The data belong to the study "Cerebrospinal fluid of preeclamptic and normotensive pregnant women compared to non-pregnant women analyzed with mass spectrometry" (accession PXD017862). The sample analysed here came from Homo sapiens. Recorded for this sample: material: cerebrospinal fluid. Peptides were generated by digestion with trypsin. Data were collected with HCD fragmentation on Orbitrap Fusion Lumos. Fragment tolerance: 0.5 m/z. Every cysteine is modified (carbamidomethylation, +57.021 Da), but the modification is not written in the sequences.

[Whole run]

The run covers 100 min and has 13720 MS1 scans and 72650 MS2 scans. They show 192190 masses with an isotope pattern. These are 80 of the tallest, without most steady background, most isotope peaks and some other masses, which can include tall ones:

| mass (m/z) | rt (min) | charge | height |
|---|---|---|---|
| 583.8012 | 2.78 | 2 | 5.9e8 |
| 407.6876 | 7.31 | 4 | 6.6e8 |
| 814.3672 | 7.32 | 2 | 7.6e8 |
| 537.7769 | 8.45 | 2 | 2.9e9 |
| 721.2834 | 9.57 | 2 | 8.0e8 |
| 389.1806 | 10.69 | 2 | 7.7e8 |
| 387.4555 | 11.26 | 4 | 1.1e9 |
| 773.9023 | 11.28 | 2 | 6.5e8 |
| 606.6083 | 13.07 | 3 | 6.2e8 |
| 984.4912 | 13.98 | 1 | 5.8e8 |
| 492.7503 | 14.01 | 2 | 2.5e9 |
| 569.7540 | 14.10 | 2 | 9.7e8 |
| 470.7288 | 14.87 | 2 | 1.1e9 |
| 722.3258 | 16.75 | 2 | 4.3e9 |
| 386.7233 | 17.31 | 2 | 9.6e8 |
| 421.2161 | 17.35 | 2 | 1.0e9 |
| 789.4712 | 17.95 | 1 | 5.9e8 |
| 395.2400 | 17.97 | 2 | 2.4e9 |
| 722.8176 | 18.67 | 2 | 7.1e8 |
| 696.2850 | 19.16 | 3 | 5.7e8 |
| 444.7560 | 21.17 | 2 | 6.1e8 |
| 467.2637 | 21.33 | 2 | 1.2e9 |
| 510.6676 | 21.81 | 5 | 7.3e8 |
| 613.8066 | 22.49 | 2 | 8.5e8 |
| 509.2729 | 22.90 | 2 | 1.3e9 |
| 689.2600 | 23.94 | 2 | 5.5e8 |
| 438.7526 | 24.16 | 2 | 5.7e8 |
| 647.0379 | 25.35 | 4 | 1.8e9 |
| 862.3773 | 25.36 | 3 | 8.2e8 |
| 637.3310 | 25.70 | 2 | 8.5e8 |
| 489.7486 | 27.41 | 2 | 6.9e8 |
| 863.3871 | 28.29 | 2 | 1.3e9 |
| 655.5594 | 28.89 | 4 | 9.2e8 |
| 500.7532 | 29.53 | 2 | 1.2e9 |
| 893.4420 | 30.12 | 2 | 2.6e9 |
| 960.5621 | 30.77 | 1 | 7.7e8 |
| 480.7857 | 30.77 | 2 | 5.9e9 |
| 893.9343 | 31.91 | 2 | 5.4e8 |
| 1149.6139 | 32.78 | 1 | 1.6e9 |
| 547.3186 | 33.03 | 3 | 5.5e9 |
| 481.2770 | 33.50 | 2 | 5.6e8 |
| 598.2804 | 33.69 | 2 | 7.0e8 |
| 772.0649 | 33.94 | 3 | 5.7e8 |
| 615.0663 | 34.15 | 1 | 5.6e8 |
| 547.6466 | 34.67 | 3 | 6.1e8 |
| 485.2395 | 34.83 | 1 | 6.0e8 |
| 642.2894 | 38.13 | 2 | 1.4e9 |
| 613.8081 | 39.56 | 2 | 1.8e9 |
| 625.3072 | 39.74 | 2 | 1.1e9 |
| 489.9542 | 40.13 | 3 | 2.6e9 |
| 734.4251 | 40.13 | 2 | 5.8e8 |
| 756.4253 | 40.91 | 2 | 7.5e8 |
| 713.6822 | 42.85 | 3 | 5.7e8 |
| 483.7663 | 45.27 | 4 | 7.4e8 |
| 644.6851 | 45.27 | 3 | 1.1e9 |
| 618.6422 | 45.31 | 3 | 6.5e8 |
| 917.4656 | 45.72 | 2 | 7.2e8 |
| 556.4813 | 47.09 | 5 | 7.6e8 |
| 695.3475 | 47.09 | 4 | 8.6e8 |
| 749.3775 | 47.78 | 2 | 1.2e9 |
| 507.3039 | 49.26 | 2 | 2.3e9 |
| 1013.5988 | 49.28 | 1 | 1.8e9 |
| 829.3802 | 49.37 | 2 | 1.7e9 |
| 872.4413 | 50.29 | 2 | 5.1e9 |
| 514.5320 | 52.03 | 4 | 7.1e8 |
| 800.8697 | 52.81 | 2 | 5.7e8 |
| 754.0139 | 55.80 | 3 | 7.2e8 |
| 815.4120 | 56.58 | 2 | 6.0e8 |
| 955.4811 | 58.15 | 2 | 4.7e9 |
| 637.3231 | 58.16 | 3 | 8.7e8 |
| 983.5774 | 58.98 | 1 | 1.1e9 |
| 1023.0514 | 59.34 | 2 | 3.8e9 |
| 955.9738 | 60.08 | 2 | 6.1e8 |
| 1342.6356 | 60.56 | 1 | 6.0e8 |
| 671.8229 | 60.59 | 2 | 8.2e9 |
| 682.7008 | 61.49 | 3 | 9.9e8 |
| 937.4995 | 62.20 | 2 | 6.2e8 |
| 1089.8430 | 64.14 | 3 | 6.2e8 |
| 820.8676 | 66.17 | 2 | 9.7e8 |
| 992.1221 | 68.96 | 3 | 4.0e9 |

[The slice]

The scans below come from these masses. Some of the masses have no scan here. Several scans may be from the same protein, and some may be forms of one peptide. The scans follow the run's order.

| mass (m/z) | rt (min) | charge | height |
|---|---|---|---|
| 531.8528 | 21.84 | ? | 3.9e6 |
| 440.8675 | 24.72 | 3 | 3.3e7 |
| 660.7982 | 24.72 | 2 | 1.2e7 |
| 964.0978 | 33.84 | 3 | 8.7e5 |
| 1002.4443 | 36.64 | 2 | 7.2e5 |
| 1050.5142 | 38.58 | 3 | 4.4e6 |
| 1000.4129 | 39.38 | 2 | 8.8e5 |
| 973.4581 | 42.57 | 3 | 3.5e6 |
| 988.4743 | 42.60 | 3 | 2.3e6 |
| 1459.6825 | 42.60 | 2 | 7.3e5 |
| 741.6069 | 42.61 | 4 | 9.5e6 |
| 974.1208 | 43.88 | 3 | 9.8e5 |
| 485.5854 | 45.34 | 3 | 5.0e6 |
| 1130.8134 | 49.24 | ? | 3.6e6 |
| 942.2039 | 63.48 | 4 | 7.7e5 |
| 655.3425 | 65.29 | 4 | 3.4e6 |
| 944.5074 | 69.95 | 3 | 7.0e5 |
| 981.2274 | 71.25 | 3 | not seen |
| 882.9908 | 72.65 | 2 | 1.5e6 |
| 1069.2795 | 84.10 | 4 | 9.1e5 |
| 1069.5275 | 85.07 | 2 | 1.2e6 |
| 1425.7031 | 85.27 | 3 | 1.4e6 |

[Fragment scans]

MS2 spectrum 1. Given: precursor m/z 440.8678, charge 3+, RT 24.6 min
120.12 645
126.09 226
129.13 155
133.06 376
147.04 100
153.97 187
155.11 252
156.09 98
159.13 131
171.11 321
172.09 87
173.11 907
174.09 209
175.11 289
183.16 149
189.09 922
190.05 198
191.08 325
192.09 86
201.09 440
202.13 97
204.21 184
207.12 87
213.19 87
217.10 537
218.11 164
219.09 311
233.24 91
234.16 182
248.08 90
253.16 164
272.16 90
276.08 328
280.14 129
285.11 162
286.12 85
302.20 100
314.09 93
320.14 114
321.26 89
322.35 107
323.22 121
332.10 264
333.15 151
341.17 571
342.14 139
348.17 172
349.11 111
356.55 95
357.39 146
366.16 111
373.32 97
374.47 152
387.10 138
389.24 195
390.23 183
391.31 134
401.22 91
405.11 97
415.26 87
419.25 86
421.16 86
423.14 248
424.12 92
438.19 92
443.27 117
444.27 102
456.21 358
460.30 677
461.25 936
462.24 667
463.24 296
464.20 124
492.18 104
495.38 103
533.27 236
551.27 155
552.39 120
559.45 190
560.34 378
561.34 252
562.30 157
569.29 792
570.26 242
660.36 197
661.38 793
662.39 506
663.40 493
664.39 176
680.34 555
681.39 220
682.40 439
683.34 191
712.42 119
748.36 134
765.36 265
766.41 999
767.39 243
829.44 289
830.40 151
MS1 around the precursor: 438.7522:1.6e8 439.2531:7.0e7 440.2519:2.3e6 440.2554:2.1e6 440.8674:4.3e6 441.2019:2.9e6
Ions assigned:
imm(F)	120.12
y1-H2O	129.13
y1	147.04
y3 2+	171.11
a2	189.09
y2	204.21
b2	217.10
y5 2+	285.11
b3-H2O	314.09
b5 2+	320.14
y3-H2O	323.22
b3	332.10
y3	341.17
y7 2+	415.26
y4-H2O	438.19
y4	456.21
b4	492.18
y8 2+	495.38
b9 2+	559.45
y5	569.29
y5 13C	570.26
y6	682.40
y6 13C	683.34
y7	829.44
y7 13C	830.40
Sequences that fit: {"SEDCFILDHGK": 0.99}

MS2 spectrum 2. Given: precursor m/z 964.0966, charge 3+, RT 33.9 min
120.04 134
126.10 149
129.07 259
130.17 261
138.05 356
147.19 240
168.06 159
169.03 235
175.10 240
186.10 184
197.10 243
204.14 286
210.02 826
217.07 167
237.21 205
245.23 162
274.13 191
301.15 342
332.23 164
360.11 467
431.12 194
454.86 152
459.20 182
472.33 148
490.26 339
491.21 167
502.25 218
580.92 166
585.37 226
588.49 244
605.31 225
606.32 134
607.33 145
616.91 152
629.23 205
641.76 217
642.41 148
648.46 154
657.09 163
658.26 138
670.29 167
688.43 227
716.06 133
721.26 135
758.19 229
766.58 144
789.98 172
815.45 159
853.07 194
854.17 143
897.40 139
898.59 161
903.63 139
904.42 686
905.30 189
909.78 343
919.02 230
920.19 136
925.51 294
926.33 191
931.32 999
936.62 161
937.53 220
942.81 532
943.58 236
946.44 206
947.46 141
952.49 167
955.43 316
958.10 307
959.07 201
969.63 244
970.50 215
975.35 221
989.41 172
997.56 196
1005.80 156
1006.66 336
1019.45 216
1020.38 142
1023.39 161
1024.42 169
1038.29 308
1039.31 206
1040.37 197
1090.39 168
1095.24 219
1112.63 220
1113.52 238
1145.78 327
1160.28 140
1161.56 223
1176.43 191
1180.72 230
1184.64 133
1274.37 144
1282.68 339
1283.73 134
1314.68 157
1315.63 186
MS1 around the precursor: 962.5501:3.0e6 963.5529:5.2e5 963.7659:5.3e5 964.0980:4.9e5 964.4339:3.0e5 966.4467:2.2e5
Ions assigned:
imm(F)	120.04
y2 2+	138.05
y1	147.19
a2	169.03
b2	197.10
b6 2+	301.15
y3	332.23
b4	459.20
y5	490.26
y6	605.31
b13 2+	657.09
y13 2+	688.43
b8	815.45
y18 2+	919.02
b9	952.49
prec-H2O 3+	958.10
y19 2+	969.63
y20 2+	1038.29
y11	1176.43
y23 2+	1180.72
Sequences that fit: {"VPFDAATLHTSTAMAAQHGM[Oxidation]DDDGTGQK picked at isotope +1": 0.75, "VPFDAATLHTSTAMAAQ[Deamidated]HGM[Oxidation]DDDGTGQK": 0.10}

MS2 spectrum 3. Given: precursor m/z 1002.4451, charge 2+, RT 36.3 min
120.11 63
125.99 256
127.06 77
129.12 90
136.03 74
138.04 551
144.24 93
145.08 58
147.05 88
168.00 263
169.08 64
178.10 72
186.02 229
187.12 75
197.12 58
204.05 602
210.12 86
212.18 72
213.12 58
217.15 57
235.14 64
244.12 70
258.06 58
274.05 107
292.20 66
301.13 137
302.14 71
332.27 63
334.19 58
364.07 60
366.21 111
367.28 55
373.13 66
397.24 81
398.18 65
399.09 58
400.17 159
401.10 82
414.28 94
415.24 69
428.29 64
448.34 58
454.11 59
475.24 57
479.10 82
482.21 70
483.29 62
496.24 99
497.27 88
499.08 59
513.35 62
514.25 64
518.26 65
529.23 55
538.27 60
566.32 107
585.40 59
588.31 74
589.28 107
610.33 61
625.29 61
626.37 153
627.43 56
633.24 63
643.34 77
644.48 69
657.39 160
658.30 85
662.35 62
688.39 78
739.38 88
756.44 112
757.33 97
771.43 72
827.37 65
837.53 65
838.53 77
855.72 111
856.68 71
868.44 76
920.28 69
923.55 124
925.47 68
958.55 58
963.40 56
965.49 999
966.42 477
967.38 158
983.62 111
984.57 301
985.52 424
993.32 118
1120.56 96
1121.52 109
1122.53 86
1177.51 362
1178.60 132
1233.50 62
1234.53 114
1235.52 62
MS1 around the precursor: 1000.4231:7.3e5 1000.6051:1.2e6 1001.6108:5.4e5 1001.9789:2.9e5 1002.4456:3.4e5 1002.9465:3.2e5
Ions assigned:
y1-H2O	129.12
imm(Y)	136.03
y1	147.05
y2-H2O	186.02
y2	204.05
b2-H2O	217.15
b2	235.14
b3	364.07
y4	400.17
b4	479.10
b5-H2O or y11 2+	589.28
y6	657.39
y6 13C	658.30
y7	771.43
b7	827.37
y8	868.44
y9	965.49
y9 13C	966.42
prec-H2O 2+	993.32
y11	1177.51
y11 13C	1178.60
b11	1233.50
Sequences that fit: {"FSEDQGYPDPPNPCPVGK": 0.99}

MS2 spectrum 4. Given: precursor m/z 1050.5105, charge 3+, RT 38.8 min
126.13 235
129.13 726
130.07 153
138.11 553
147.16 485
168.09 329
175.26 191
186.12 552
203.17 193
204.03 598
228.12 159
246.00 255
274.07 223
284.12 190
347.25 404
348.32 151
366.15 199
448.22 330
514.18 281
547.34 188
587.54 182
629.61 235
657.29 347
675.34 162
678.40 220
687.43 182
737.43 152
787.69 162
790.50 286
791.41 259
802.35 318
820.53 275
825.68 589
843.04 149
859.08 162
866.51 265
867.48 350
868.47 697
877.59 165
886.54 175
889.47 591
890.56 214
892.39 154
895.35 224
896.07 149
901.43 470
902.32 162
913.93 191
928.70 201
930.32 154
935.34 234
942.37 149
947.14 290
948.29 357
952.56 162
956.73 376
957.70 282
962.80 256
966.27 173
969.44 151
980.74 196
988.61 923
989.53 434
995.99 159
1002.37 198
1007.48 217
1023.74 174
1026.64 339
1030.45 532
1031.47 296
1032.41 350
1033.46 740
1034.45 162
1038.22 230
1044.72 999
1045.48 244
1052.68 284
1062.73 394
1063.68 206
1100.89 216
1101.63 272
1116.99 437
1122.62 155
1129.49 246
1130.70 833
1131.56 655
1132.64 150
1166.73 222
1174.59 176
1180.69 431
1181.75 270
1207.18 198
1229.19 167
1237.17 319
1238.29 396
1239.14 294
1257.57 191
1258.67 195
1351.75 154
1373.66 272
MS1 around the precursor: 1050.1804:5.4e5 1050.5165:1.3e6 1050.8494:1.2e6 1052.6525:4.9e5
Ions assigned:
y1-H2O	129.13
y1	147.16
b2-H2O	168.09
b2	186.12
y2-H2O	228.12
y3	347.25
y4	448.22
y5	547.34
b10 2+	629.61
b5	657.29
y6	675.34
b12 2+ or b6-NH3	737.43
y7	790.50
b13 2+	802.35
b14 2+	866.51
y8	889.47
y8 13C	890.56
b7	901.43
b7 13C	902.32
b16 2+	988.61
y9	1026.64
b8	1030.45
b8 13C	1031.47
b9	1129.49
b18 2+	1130.70
b10	1257.57
Sequences that fit: {"GKWERPFEVKDTEEEDFHVDQVTTVK picked at isotope +1": 0.30, "GKWERPFEVKDTEEEDFHVDQ[Deamidated]VTTVK": 0.25}

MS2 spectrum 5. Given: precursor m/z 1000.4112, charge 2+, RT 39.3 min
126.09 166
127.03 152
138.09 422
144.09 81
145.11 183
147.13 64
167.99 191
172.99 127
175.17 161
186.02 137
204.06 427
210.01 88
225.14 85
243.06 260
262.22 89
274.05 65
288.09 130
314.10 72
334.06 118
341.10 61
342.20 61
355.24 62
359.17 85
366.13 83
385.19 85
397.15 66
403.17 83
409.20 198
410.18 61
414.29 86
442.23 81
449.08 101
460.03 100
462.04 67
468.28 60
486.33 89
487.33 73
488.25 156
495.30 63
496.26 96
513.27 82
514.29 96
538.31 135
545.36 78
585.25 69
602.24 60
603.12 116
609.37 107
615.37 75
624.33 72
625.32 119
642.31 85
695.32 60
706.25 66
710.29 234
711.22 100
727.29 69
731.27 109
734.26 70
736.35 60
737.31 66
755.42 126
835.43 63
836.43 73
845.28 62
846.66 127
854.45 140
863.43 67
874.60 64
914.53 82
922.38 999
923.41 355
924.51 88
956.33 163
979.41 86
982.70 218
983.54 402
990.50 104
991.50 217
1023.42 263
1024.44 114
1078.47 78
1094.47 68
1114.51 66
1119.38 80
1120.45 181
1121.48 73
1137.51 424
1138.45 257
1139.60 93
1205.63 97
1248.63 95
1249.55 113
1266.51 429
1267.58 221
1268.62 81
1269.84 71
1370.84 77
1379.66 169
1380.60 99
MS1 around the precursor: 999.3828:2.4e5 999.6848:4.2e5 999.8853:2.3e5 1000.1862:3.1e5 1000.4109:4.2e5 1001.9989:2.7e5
Ions assigned:
a2	145.11
b2	172.99
y1	175.17
y2	262.22
b3	288.09
b4-H2O	385.19
b4	403.17
y3	409.20
y3 13C	410.18
b5	460.03
y4	538.31
b6-H2O	602.24
y5	609.37
y6	710.29
y6 13C	711.22
b8-NH3	845.28
y16 2+	914.53
y8	922.38
y8 13C	923.41
prec-H2O 2+	991.50
y9	1023.42
y9 13C	1024.44
b10	1078.47
y10-H2O	1120.45
y10	1138.45
y10 13C	1139.60
y12	1380.60
Sequences that fit: {"TADDGCLEN[Deamidated]TPDTAEFSR": 0.30}

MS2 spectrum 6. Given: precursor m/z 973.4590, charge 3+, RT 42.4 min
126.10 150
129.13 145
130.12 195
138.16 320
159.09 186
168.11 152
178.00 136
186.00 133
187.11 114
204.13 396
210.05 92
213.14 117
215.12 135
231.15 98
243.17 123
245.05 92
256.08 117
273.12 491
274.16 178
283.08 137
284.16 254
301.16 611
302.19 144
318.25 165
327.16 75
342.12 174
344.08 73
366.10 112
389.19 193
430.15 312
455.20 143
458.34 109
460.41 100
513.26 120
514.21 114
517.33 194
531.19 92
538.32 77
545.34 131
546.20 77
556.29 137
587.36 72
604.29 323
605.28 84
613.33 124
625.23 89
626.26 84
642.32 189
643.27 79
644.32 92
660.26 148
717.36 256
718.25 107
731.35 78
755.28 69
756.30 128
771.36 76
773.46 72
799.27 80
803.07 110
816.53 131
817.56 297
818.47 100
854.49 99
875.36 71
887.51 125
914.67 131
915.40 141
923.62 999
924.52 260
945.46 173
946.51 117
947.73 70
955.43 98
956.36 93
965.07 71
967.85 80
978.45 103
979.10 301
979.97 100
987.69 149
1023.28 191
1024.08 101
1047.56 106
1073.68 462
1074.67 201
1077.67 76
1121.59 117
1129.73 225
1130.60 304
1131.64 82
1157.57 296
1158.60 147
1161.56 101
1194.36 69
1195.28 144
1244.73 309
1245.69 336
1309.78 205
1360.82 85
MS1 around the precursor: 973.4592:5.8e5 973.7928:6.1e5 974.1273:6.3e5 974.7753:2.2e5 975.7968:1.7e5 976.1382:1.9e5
Ions assigned:
y1-H2O	129.13
y1-NH3	130.12
imm(W)	159.09
y2	204.13
a2	273.12
b2-H2O	283.08
b2	301.16
y3	318.25
y4	389.19
b3	430.15
y6	517.33
b4	531.19
y7-NH3	587.36
y7	604.29
y7 13C	605.28
b5	660.26
y8	717.36
y8 13C	718.25
b6-NH3	756.30
b6	773.46
y9	816.53
y17 2+	817.56
y18 2+	875.36
y10	887.51
y19 2+	923.62
b8	945.46
b8 13C	946.51
y20 2+	987.69
y21 2+	1023.28
y11	1047.56
y22 2+	1073.68
y12	1161.56
y26 2+	1309.78
Sequences that fit: {"NWETEITAQPDGGKTENCAVLSGAANGK": 0.99}

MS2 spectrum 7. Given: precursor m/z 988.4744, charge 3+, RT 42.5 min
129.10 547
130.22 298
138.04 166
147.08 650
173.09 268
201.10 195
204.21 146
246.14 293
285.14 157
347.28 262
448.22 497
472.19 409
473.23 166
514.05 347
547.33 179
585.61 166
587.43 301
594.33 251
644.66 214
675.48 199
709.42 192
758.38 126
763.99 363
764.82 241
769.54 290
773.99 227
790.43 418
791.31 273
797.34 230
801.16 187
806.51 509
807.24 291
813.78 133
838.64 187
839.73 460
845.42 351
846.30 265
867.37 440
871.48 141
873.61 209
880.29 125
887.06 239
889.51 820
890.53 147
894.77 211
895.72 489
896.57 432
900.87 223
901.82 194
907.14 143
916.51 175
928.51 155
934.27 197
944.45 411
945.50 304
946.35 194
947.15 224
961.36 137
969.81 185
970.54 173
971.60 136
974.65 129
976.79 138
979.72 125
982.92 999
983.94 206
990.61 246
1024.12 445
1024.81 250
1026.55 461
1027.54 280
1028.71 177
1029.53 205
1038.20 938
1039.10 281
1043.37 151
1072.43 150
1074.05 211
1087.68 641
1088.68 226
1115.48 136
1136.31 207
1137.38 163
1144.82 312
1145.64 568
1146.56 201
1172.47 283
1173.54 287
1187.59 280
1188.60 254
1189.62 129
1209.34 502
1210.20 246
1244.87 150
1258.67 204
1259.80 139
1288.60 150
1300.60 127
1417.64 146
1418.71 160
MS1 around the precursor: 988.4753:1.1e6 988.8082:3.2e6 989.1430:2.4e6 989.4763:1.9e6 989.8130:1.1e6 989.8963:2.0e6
Ions assigned:
y1-H2O	129.10
y1	147.08
y2	246.14
b4 2+	285.14
y3	347.28
y4	448.22
b3	472.19
b3 13C	473.23
y9 2+	514.05
y5	547.33
y10 2+	587.43
b9 2+	594.33
y6	675.48
y12 2+ or b11 2+	709.42
b18 3+	763.99
y13 2+ or b12 2+	773.99
y7	790.43
y7 13C	791.31
b19 3+	806.51
y14 2+ or b13 2+	838.64
b20 3+	839.73
b6	845.42
y8-H2O	871.48
b14-H2O 2+	887.06
y8	889.51
y8 13C	890.53
b14 2+	895.72
a7	916.51
b7	944.45
b7 13C	945.50
y9	1026.55
y9 13C	1027.54
b16 2+	1038.20
b17 2+	1087.68
b18 2+	1144.82
y10	1173.54
b9	1187.59
b9 13C	1188.60
b19 2+	1209.34
b20 2+	1258.67
y11 or b10	1288.60
y12 or b11	1417.64
Sequences that fit: {"WERPFEVKDTEEEDFHVDQVTTVK": 0.99}

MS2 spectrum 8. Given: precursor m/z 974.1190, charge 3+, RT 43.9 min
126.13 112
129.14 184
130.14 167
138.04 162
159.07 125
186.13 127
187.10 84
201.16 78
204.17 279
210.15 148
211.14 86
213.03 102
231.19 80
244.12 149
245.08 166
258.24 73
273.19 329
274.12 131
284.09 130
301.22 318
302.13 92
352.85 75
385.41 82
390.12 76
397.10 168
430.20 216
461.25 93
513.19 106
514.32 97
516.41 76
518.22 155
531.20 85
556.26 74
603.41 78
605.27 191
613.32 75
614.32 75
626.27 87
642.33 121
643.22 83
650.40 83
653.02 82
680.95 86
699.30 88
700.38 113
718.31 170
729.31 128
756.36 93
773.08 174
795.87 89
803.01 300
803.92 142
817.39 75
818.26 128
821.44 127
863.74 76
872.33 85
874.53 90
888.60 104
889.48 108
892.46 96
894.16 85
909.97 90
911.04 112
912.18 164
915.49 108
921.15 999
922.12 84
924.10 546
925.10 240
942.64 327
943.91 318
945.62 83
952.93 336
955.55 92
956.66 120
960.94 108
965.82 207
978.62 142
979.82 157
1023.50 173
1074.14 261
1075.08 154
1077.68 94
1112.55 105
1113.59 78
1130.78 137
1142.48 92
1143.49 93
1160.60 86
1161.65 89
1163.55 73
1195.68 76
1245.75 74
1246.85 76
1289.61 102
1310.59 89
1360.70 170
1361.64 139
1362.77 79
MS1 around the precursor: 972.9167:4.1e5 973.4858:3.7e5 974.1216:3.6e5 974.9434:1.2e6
Ions assigned:
y1-H2O	129.14
imm(W)	159.07
y2-H2O	186.13
y2	204.17
y5 2+	231.19
a2	273.19
b2-NH3	284.09
b2	301.22
y4	390.12
b3	430.20
y5	461.25
b4-H2O	513.19
y6	518.22
b4	531.20
y7	605.27
y8-H2O or b13 2+	700.38
y8	718.31
b6-NH3	756.36
y9	817.39
y10	888.60
y19 2+	924.10
y21 2+	1023.50
y22 2+	1074.14
y23 2+	1130.78
y25 2+	1245.75
y26 2+	1310.59
Sequences that fit: {"NWETEITAQPDGGKTENCAVLSGAAN[Deamidated]GK picked at isotope +1": 0.80, "NWETEITAQPDGGKTEN[Deamidated]CAVLSGAAN[Deamidated]GK": 0.05}

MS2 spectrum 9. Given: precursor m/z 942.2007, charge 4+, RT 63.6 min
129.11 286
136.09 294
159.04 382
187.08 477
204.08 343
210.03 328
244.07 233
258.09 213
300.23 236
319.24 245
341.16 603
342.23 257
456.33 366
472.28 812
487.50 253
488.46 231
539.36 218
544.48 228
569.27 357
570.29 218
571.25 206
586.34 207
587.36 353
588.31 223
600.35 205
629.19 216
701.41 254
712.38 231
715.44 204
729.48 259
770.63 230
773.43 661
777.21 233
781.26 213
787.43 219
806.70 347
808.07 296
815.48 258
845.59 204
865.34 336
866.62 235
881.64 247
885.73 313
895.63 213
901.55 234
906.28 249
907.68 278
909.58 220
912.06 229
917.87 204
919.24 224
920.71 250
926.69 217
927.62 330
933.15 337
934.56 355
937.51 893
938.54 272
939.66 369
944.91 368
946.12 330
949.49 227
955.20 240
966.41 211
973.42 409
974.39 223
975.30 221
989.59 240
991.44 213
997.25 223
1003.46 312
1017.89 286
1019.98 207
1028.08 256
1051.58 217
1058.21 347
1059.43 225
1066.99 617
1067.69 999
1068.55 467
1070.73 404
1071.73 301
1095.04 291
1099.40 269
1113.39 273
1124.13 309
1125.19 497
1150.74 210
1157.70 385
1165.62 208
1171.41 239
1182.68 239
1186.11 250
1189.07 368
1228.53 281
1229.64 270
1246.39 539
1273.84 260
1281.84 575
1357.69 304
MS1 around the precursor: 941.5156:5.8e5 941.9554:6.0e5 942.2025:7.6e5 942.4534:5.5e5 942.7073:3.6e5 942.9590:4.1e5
Compared with scan 1, the neutral mass is about 2445.19 Da heavier. Shared peaks include scan 1's y2, y3, y4 and y5.
Ions assigned:
y1-H2O	129.11
a2	159.04
b2	187.08
y2	204.08
y3	341.16
y4	456.33
y5	569.27
y15 2+	845.59
y16 2+	909.58
b19 2+	939.66
y17 2+	944.91
y8	989.59
y19 2+	1066.99
b22 2+	1067.69
y20 2+	1124.13
b24-H2O 2+	1150.74
y21 2+	1189.07
y22 2+	1246.39
y23 2+	1281.84
Sequences that fit: {"VSN[Deamidated]GAGTMSVSLVADENPFAQGALKSEDCFILDHGK": 0.65, "VSNGAGTMSVSLVADEN[Deamidated]PFAQGALKSEDCFILDHGK": 0.20, "VSNGAGTMSVSLVADENPFAQGALKSEDCFILDHGK picked at isotope +1": 0.05}

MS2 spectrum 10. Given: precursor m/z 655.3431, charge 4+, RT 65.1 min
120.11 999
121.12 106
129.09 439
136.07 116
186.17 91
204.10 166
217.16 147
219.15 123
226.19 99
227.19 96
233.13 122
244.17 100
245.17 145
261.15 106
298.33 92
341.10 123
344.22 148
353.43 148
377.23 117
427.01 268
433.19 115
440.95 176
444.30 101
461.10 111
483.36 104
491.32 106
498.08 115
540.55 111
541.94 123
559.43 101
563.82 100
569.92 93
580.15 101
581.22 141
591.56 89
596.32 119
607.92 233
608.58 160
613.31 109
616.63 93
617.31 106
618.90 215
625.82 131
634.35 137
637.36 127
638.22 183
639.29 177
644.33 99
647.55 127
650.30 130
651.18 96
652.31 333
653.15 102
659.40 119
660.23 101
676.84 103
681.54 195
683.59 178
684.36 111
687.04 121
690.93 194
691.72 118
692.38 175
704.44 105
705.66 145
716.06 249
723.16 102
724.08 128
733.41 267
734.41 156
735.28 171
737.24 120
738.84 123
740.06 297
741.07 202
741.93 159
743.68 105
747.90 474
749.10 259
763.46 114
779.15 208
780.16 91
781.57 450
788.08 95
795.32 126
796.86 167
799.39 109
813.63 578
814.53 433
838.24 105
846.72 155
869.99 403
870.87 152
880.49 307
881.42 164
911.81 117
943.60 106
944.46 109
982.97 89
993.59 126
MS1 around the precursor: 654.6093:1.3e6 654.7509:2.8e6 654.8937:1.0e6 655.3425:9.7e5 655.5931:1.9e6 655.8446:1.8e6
Ions assigned:
imm(F)	120.11
y1-H2O	129.09
y2	204.10
b4 2+ or b2-H2O	244.17
b7 2+	440.95
b5	634.35
y6	692.38
b6	733.41
b6 13C	734.41
y13 2+	747.90
y14 2+	813.63
y15 2+	869.99
b7	880.49
b7 13C	881.42
y16 2+	943.60
b8	993.59
Sequences that fit: {"FNKPFVFLMIEQ[Deamidated]N[Deamidated]TKSPLFMGK": 0.65}

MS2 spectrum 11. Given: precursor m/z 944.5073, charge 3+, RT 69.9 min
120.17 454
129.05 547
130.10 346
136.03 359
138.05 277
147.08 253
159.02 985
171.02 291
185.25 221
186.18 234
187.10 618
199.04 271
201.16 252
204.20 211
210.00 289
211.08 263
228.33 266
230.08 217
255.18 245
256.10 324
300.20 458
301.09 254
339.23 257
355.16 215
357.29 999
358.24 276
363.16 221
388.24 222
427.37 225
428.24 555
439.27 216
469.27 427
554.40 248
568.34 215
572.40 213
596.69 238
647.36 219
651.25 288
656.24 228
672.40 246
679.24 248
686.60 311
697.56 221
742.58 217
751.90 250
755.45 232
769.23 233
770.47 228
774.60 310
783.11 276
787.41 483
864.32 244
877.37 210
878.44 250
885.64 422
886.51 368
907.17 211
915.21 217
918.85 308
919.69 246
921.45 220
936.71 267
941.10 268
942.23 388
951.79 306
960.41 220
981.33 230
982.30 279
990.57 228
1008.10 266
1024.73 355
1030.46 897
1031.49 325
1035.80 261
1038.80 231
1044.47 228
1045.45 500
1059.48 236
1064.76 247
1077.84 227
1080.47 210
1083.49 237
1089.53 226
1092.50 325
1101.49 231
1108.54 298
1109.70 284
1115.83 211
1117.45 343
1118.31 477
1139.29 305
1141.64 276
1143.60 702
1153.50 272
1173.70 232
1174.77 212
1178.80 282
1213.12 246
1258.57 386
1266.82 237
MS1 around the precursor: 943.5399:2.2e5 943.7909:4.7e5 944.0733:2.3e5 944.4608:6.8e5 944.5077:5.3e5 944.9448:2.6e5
Ions assigned:
imm(F)	120.17
y1-H2O	129.05
y1	147.08
a2	159.02
b2	187.10
b3	300.20
b4-H2O or y3-H2O	339.23
y3 or b4	357.29
y4	428.24
y11 2+	572.40
b15 2+	751.90
y7	787.41
y8	886.51
y10	1030.46
y10 13C	1031.49
b22-H2O 2+	1064.76
y22 2+	1117.45
y11	1143.60
y23 2+	1173.70
y12	1258.57
y25 2+	1266.82
Sequences that fit: {"SVLGQ[Deamidated]LGITKVFSNGADLSGVTEEAPLK": 0.70, "SVLGQLGITKVFSN[Deamidated]GADLSGVTEEAPLK": 0.15}

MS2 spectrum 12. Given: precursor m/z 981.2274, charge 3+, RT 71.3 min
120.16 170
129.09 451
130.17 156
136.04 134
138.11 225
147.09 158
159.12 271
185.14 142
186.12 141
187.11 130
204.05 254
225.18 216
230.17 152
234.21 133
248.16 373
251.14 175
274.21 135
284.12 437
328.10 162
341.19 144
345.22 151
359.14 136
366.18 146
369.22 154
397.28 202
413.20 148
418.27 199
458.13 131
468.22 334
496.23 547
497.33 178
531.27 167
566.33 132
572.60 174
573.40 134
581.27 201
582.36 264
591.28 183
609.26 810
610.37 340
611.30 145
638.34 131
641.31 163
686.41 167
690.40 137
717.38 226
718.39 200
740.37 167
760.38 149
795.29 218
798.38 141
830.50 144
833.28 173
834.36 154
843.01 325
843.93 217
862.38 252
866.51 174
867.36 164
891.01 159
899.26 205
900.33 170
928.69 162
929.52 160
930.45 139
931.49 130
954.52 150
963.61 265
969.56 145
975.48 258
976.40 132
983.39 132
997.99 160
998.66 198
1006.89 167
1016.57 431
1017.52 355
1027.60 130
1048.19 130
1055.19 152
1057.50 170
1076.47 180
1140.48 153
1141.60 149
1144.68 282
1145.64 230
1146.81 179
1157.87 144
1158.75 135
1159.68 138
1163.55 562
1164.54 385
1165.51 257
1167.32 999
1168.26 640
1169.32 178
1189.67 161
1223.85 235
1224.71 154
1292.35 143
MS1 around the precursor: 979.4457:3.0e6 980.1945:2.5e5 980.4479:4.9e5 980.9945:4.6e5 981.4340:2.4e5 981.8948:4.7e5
Ions assigned:
y1-H2O	129.09
imm(Y)	136.04
y1	147.09
b2	159.12
y2-H2O	230.17
y2	248.16
b4-H2O	341.19
b4	359.14
y4	418.27
a5	468.22
b5	496.23
b5 13C	497.33
y5	531.27
b6-H2O	591.28
b6	609.26
b6 13C	610.37
y7	717.38
y8	830.50
b16 2+	843.01
y18 2+ or b18-H2O 2+	954.52
b18 2+	963.61
prec-H2O 3+	975.48
y19 2+ or b19-H2O 2+	997.99
y10	1016.57
y10 13C	1017.52
y11	1144.68
y11 13C	1145.64
y22 2+	1167.32
y23 2+	1223.85
y24 2+	1292.35
Sequences that fit: {"SASLHLPKLSITGTYDLKSVLGQ[Deamidated]LGITK": 0.98}

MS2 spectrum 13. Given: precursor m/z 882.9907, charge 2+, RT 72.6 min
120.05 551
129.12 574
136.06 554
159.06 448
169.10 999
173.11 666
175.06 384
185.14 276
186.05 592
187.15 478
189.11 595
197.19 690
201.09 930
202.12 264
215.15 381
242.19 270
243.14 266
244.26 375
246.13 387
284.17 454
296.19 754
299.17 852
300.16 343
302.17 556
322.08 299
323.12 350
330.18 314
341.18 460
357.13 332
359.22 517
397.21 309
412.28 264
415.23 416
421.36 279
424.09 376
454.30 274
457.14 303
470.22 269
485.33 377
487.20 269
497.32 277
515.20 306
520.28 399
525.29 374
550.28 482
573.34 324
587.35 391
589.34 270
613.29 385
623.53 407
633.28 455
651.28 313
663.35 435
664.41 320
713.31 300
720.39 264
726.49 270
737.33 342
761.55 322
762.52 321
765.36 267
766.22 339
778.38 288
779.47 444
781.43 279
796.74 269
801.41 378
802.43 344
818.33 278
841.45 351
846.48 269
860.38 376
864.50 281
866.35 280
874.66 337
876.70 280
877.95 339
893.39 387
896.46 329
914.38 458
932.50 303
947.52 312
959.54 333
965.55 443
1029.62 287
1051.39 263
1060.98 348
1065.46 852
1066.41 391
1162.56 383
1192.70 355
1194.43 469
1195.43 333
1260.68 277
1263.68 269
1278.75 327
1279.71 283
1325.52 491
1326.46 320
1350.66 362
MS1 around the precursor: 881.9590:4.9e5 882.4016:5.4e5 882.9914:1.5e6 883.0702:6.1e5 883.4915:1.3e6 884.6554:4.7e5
Ions assigned:
imm(Y)	136.06
a2	173.11
y2	189.11
b2	201.09
b3-H2O	296.19
y3-H2O	299.17
b4-H2O	397.21
b4	415.23
b5-H2O	454.30
y5-NH3	470.22
y5	487.20
b6	573.34
y14 2+	726.49
y8	801.41
y9	914.38
y10	1029.62
y11	1192.70
b12-H2O	1260.68
b12	1278.75
b12 13C	1279.71
y13	1350.66
Sequences that fit: {"LSITGTYDLKSVLGQLG": 0.99}

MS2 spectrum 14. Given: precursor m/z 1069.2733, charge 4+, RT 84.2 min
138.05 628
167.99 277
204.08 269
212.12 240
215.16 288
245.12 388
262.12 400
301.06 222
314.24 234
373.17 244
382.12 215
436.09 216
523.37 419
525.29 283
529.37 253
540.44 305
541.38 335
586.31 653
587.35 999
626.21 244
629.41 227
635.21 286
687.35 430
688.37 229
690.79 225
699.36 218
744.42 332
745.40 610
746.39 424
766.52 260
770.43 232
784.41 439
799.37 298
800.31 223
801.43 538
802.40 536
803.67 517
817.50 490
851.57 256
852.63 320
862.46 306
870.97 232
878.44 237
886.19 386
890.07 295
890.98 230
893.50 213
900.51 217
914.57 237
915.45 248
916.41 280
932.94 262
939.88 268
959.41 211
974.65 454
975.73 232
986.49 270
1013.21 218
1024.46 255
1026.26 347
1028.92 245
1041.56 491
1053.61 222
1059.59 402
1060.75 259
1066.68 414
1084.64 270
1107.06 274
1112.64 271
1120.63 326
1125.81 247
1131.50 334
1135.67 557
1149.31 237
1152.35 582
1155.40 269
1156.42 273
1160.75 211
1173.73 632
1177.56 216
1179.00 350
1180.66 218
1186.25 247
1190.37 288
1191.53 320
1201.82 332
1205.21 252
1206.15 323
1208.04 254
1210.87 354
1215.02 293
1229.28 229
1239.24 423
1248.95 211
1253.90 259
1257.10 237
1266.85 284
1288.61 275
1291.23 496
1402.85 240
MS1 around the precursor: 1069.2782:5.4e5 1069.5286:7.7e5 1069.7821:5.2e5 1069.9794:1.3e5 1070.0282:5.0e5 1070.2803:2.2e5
Ions assigned:
y2	262.12
b3	314.24
y3-H2O or y7 2+	373.17
b5	540.44
y5	587.35
y6	688.37
y7	745.40
b7-H2O	799.37
y8	802.40
b7	817.50
y16 2+	851.57
y9	915.45
b8-NH3	986.49
b9	1131.50
y11	1173.73
y12	1288.61
Sequences that fit: {"QGQIIYNWQGAQSTQDEVAASAILTAQLDEELGGTPVQ[Deamidated]SR": 0.80}

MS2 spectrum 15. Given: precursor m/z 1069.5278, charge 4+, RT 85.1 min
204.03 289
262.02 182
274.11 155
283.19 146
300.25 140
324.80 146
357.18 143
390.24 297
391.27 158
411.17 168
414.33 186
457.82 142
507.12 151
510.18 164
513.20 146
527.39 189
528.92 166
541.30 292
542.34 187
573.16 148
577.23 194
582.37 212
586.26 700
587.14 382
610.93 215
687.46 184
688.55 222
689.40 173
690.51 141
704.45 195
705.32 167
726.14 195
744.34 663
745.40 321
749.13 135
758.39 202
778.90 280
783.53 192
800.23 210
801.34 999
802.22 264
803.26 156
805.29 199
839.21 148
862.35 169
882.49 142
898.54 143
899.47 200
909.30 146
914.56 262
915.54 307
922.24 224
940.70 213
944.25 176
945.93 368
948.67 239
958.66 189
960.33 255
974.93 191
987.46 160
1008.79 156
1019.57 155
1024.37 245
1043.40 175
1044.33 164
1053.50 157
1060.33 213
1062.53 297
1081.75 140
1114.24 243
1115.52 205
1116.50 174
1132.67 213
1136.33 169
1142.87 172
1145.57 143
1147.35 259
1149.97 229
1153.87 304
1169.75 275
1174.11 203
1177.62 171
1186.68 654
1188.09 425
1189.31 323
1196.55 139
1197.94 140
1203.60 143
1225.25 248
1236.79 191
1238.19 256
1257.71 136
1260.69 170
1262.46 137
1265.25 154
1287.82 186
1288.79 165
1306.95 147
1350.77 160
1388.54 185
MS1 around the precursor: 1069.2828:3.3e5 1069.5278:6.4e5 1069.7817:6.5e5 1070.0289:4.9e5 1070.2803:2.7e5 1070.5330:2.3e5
Ions assigned:
y2	262.02
y3	390.24
b4-NH3	411.17
b5	541.30
y5	586.26
y6	687.46
b6	704.45
y7	744.34
y7 13C	745.40
y8	801.34
y8 13C	802.22
y9	914.56
y10	1043.40
y22 2+	1114.24
b11	1260.69
b24 2+	1287.82
b12	1388.54
Sequences that fit: {"QGQ[Deamidated]IIYNWQGAQSTQDEVAASAILTAQLDEELGGTPVQSR picked at isotope +1": 0.85}

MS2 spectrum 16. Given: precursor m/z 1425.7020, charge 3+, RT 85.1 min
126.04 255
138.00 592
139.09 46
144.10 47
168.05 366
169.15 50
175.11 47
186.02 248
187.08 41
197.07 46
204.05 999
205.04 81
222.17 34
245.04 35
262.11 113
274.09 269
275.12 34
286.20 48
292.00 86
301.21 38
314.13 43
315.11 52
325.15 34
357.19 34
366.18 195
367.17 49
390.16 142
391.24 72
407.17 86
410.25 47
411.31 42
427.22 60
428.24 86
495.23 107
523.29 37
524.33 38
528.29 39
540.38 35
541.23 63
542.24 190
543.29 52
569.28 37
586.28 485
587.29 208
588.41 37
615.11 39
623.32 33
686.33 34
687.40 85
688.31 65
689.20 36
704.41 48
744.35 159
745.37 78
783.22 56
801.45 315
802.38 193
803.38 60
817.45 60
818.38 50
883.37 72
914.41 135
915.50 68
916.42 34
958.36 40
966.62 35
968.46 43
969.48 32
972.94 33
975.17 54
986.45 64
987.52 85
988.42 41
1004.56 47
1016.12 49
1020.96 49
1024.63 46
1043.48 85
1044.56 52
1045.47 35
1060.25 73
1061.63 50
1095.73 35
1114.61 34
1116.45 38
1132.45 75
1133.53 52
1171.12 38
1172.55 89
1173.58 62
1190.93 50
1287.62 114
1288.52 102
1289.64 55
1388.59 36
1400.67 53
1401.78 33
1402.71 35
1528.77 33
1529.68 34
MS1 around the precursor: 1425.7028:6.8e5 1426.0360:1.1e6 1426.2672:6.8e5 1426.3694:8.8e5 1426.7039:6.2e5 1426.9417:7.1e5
Ions assigned:
b2-H2O	168.05
y1	175.11
b2	186.02
y2	262.11
b3	315.11
y3	390.16
b4	428.24
b5-H2O	523.29
b5	541.23
y5-NH3	569.28
y5	586.28
y5 13C	587.29
b6-H2O	686.33
y6	687.40
b6	704.41
y7	744.35
y7 13C	745.37
y8	801.45
y8 13C	802.38
y9	914.41
y9 13C	915.50
b8-H2O	986.45
b8	1004.56
y10	1043.48
y10 13C	1044.56
b9	1132.45
b9 13C	1133.53
y11	1172.55
y11 13C	1173.58
y12	1287.62
y12 13C	1288.52
b12	1388.59
y13	1400.67
y13 13C	1401.78
y14	1528.77
y14 13C	1529.68
Sequences that fit: {"QGQ[Deamidated]IIYNWQGAQSTQDEVAASAILTAQLDEELGGTPVQSR picked at isotope +1": 0.70, "QGQ[Deamidated]IIYNWQGAQSTQDEVAASAILTAQLDEELGGTPVQ[Deamidated]SR": 0.15}

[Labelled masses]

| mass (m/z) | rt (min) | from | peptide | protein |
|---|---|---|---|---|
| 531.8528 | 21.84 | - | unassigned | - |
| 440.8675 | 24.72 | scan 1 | SEDCFILDHGK | GSN |
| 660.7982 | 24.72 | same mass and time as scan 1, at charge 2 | SEDCFILDHGK | GSN |
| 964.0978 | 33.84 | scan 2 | VPFDAATLHTSTAMAAQHGM[Oxidation]DDDGTGQK picked at isotope +1 (uncertain) | GSN |
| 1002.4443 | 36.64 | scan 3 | FSEDQGYPDPPNPCPVGK | SCG5 |
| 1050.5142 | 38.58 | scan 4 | GKWERPFEVKDTEEEDFHVDQVTTVK picked at isotope +1 (only a guess) | SERPINA1, if the peptide is right |
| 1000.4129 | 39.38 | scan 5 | TADDGCLEN[Deamidated]TPDTAEFSR (only a guess) | SCG5, if the peptide is right |
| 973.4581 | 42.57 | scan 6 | NWETEITAQPDGGKTENCAVLSGAANGK | CLEC3B |
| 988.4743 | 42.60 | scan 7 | WERPFEVKDTEEEDFHVDQVTTVK | SERPINA1 |
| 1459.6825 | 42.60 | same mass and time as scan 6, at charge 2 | NWETEITAQPDGGKTENCAVLSGAANGK | CLEC3B |
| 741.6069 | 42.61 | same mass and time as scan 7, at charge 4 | WERPFEVKDTEEEDFHVDQVTTVK | SERPINA1 |
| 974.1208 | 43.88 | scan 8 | NWETEITAQPDGGKTENCAVLSGAAN[Deamidated]GK picked at isotope +1 (uncertain) | CLEC3B |
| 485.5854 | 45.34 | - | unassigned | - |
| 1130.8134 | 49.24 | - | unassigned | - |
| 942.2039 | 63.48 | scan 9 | VSN[Deamidated]GAGTMSVSLVADENPFAQGALKSEDCFILDHGK (modification uncertain) | GSN |
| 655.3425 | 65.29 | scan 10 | FNKPFVFLMIEQ[Deamidated]N[Deamidated]TKSPLFMGK (uncertain) | SERPINA1, if the peptide is right |
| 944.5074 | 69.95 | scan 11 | SVLGQ[Deamidated]LGITKVFSNGADLSGVTEEAPLK (site uncertain) | SERPINA1 |
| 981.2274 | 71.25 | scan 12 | SASLHLPKLSITGTYDLKSVLGQ[Deamidated]LGITK | SERPINA1 |
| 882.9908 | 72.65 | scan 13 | LSITGTYDLKSVLGQLG | SERPINA1 |
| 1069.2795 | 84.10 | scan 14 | QGQIIYNWQGAQSTQDEVAASAILTAQLDEELGGTPVQ[Deamidated]SR (uncertain) | GSN, if the peptide is right |
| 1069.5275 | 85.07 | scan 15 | QGQ[Deamidated]IIYNWQGAQSTQDEVAASAILTAQLDEELGGTPVQSR picked at isotope +1 | GSN |
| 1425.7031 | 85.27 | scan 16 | QGQ[Deamidated]IIYNWQGAQSTQDEVAASAILTAQLDEELGGTPVQSR picked at isotope +1 (modification uncertain) | GSN |

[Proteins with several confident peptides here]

- Scans 1, 2, 9, 15 and 16: 4 peptides of Gelsolin (GSN, P06396). These scans cover residues 303-338, 420-447 and 486-525 of its 782 residues. Scan 14 may belong here too.
- Scans 7, 11, 12 and 13: 4 peptides of Alpha-1-antitrypsin (SERPINA1, P01009). These scans cover residues 218-241 and 307-352 of its 418 residues. Scans 4 and 10 may belong here too.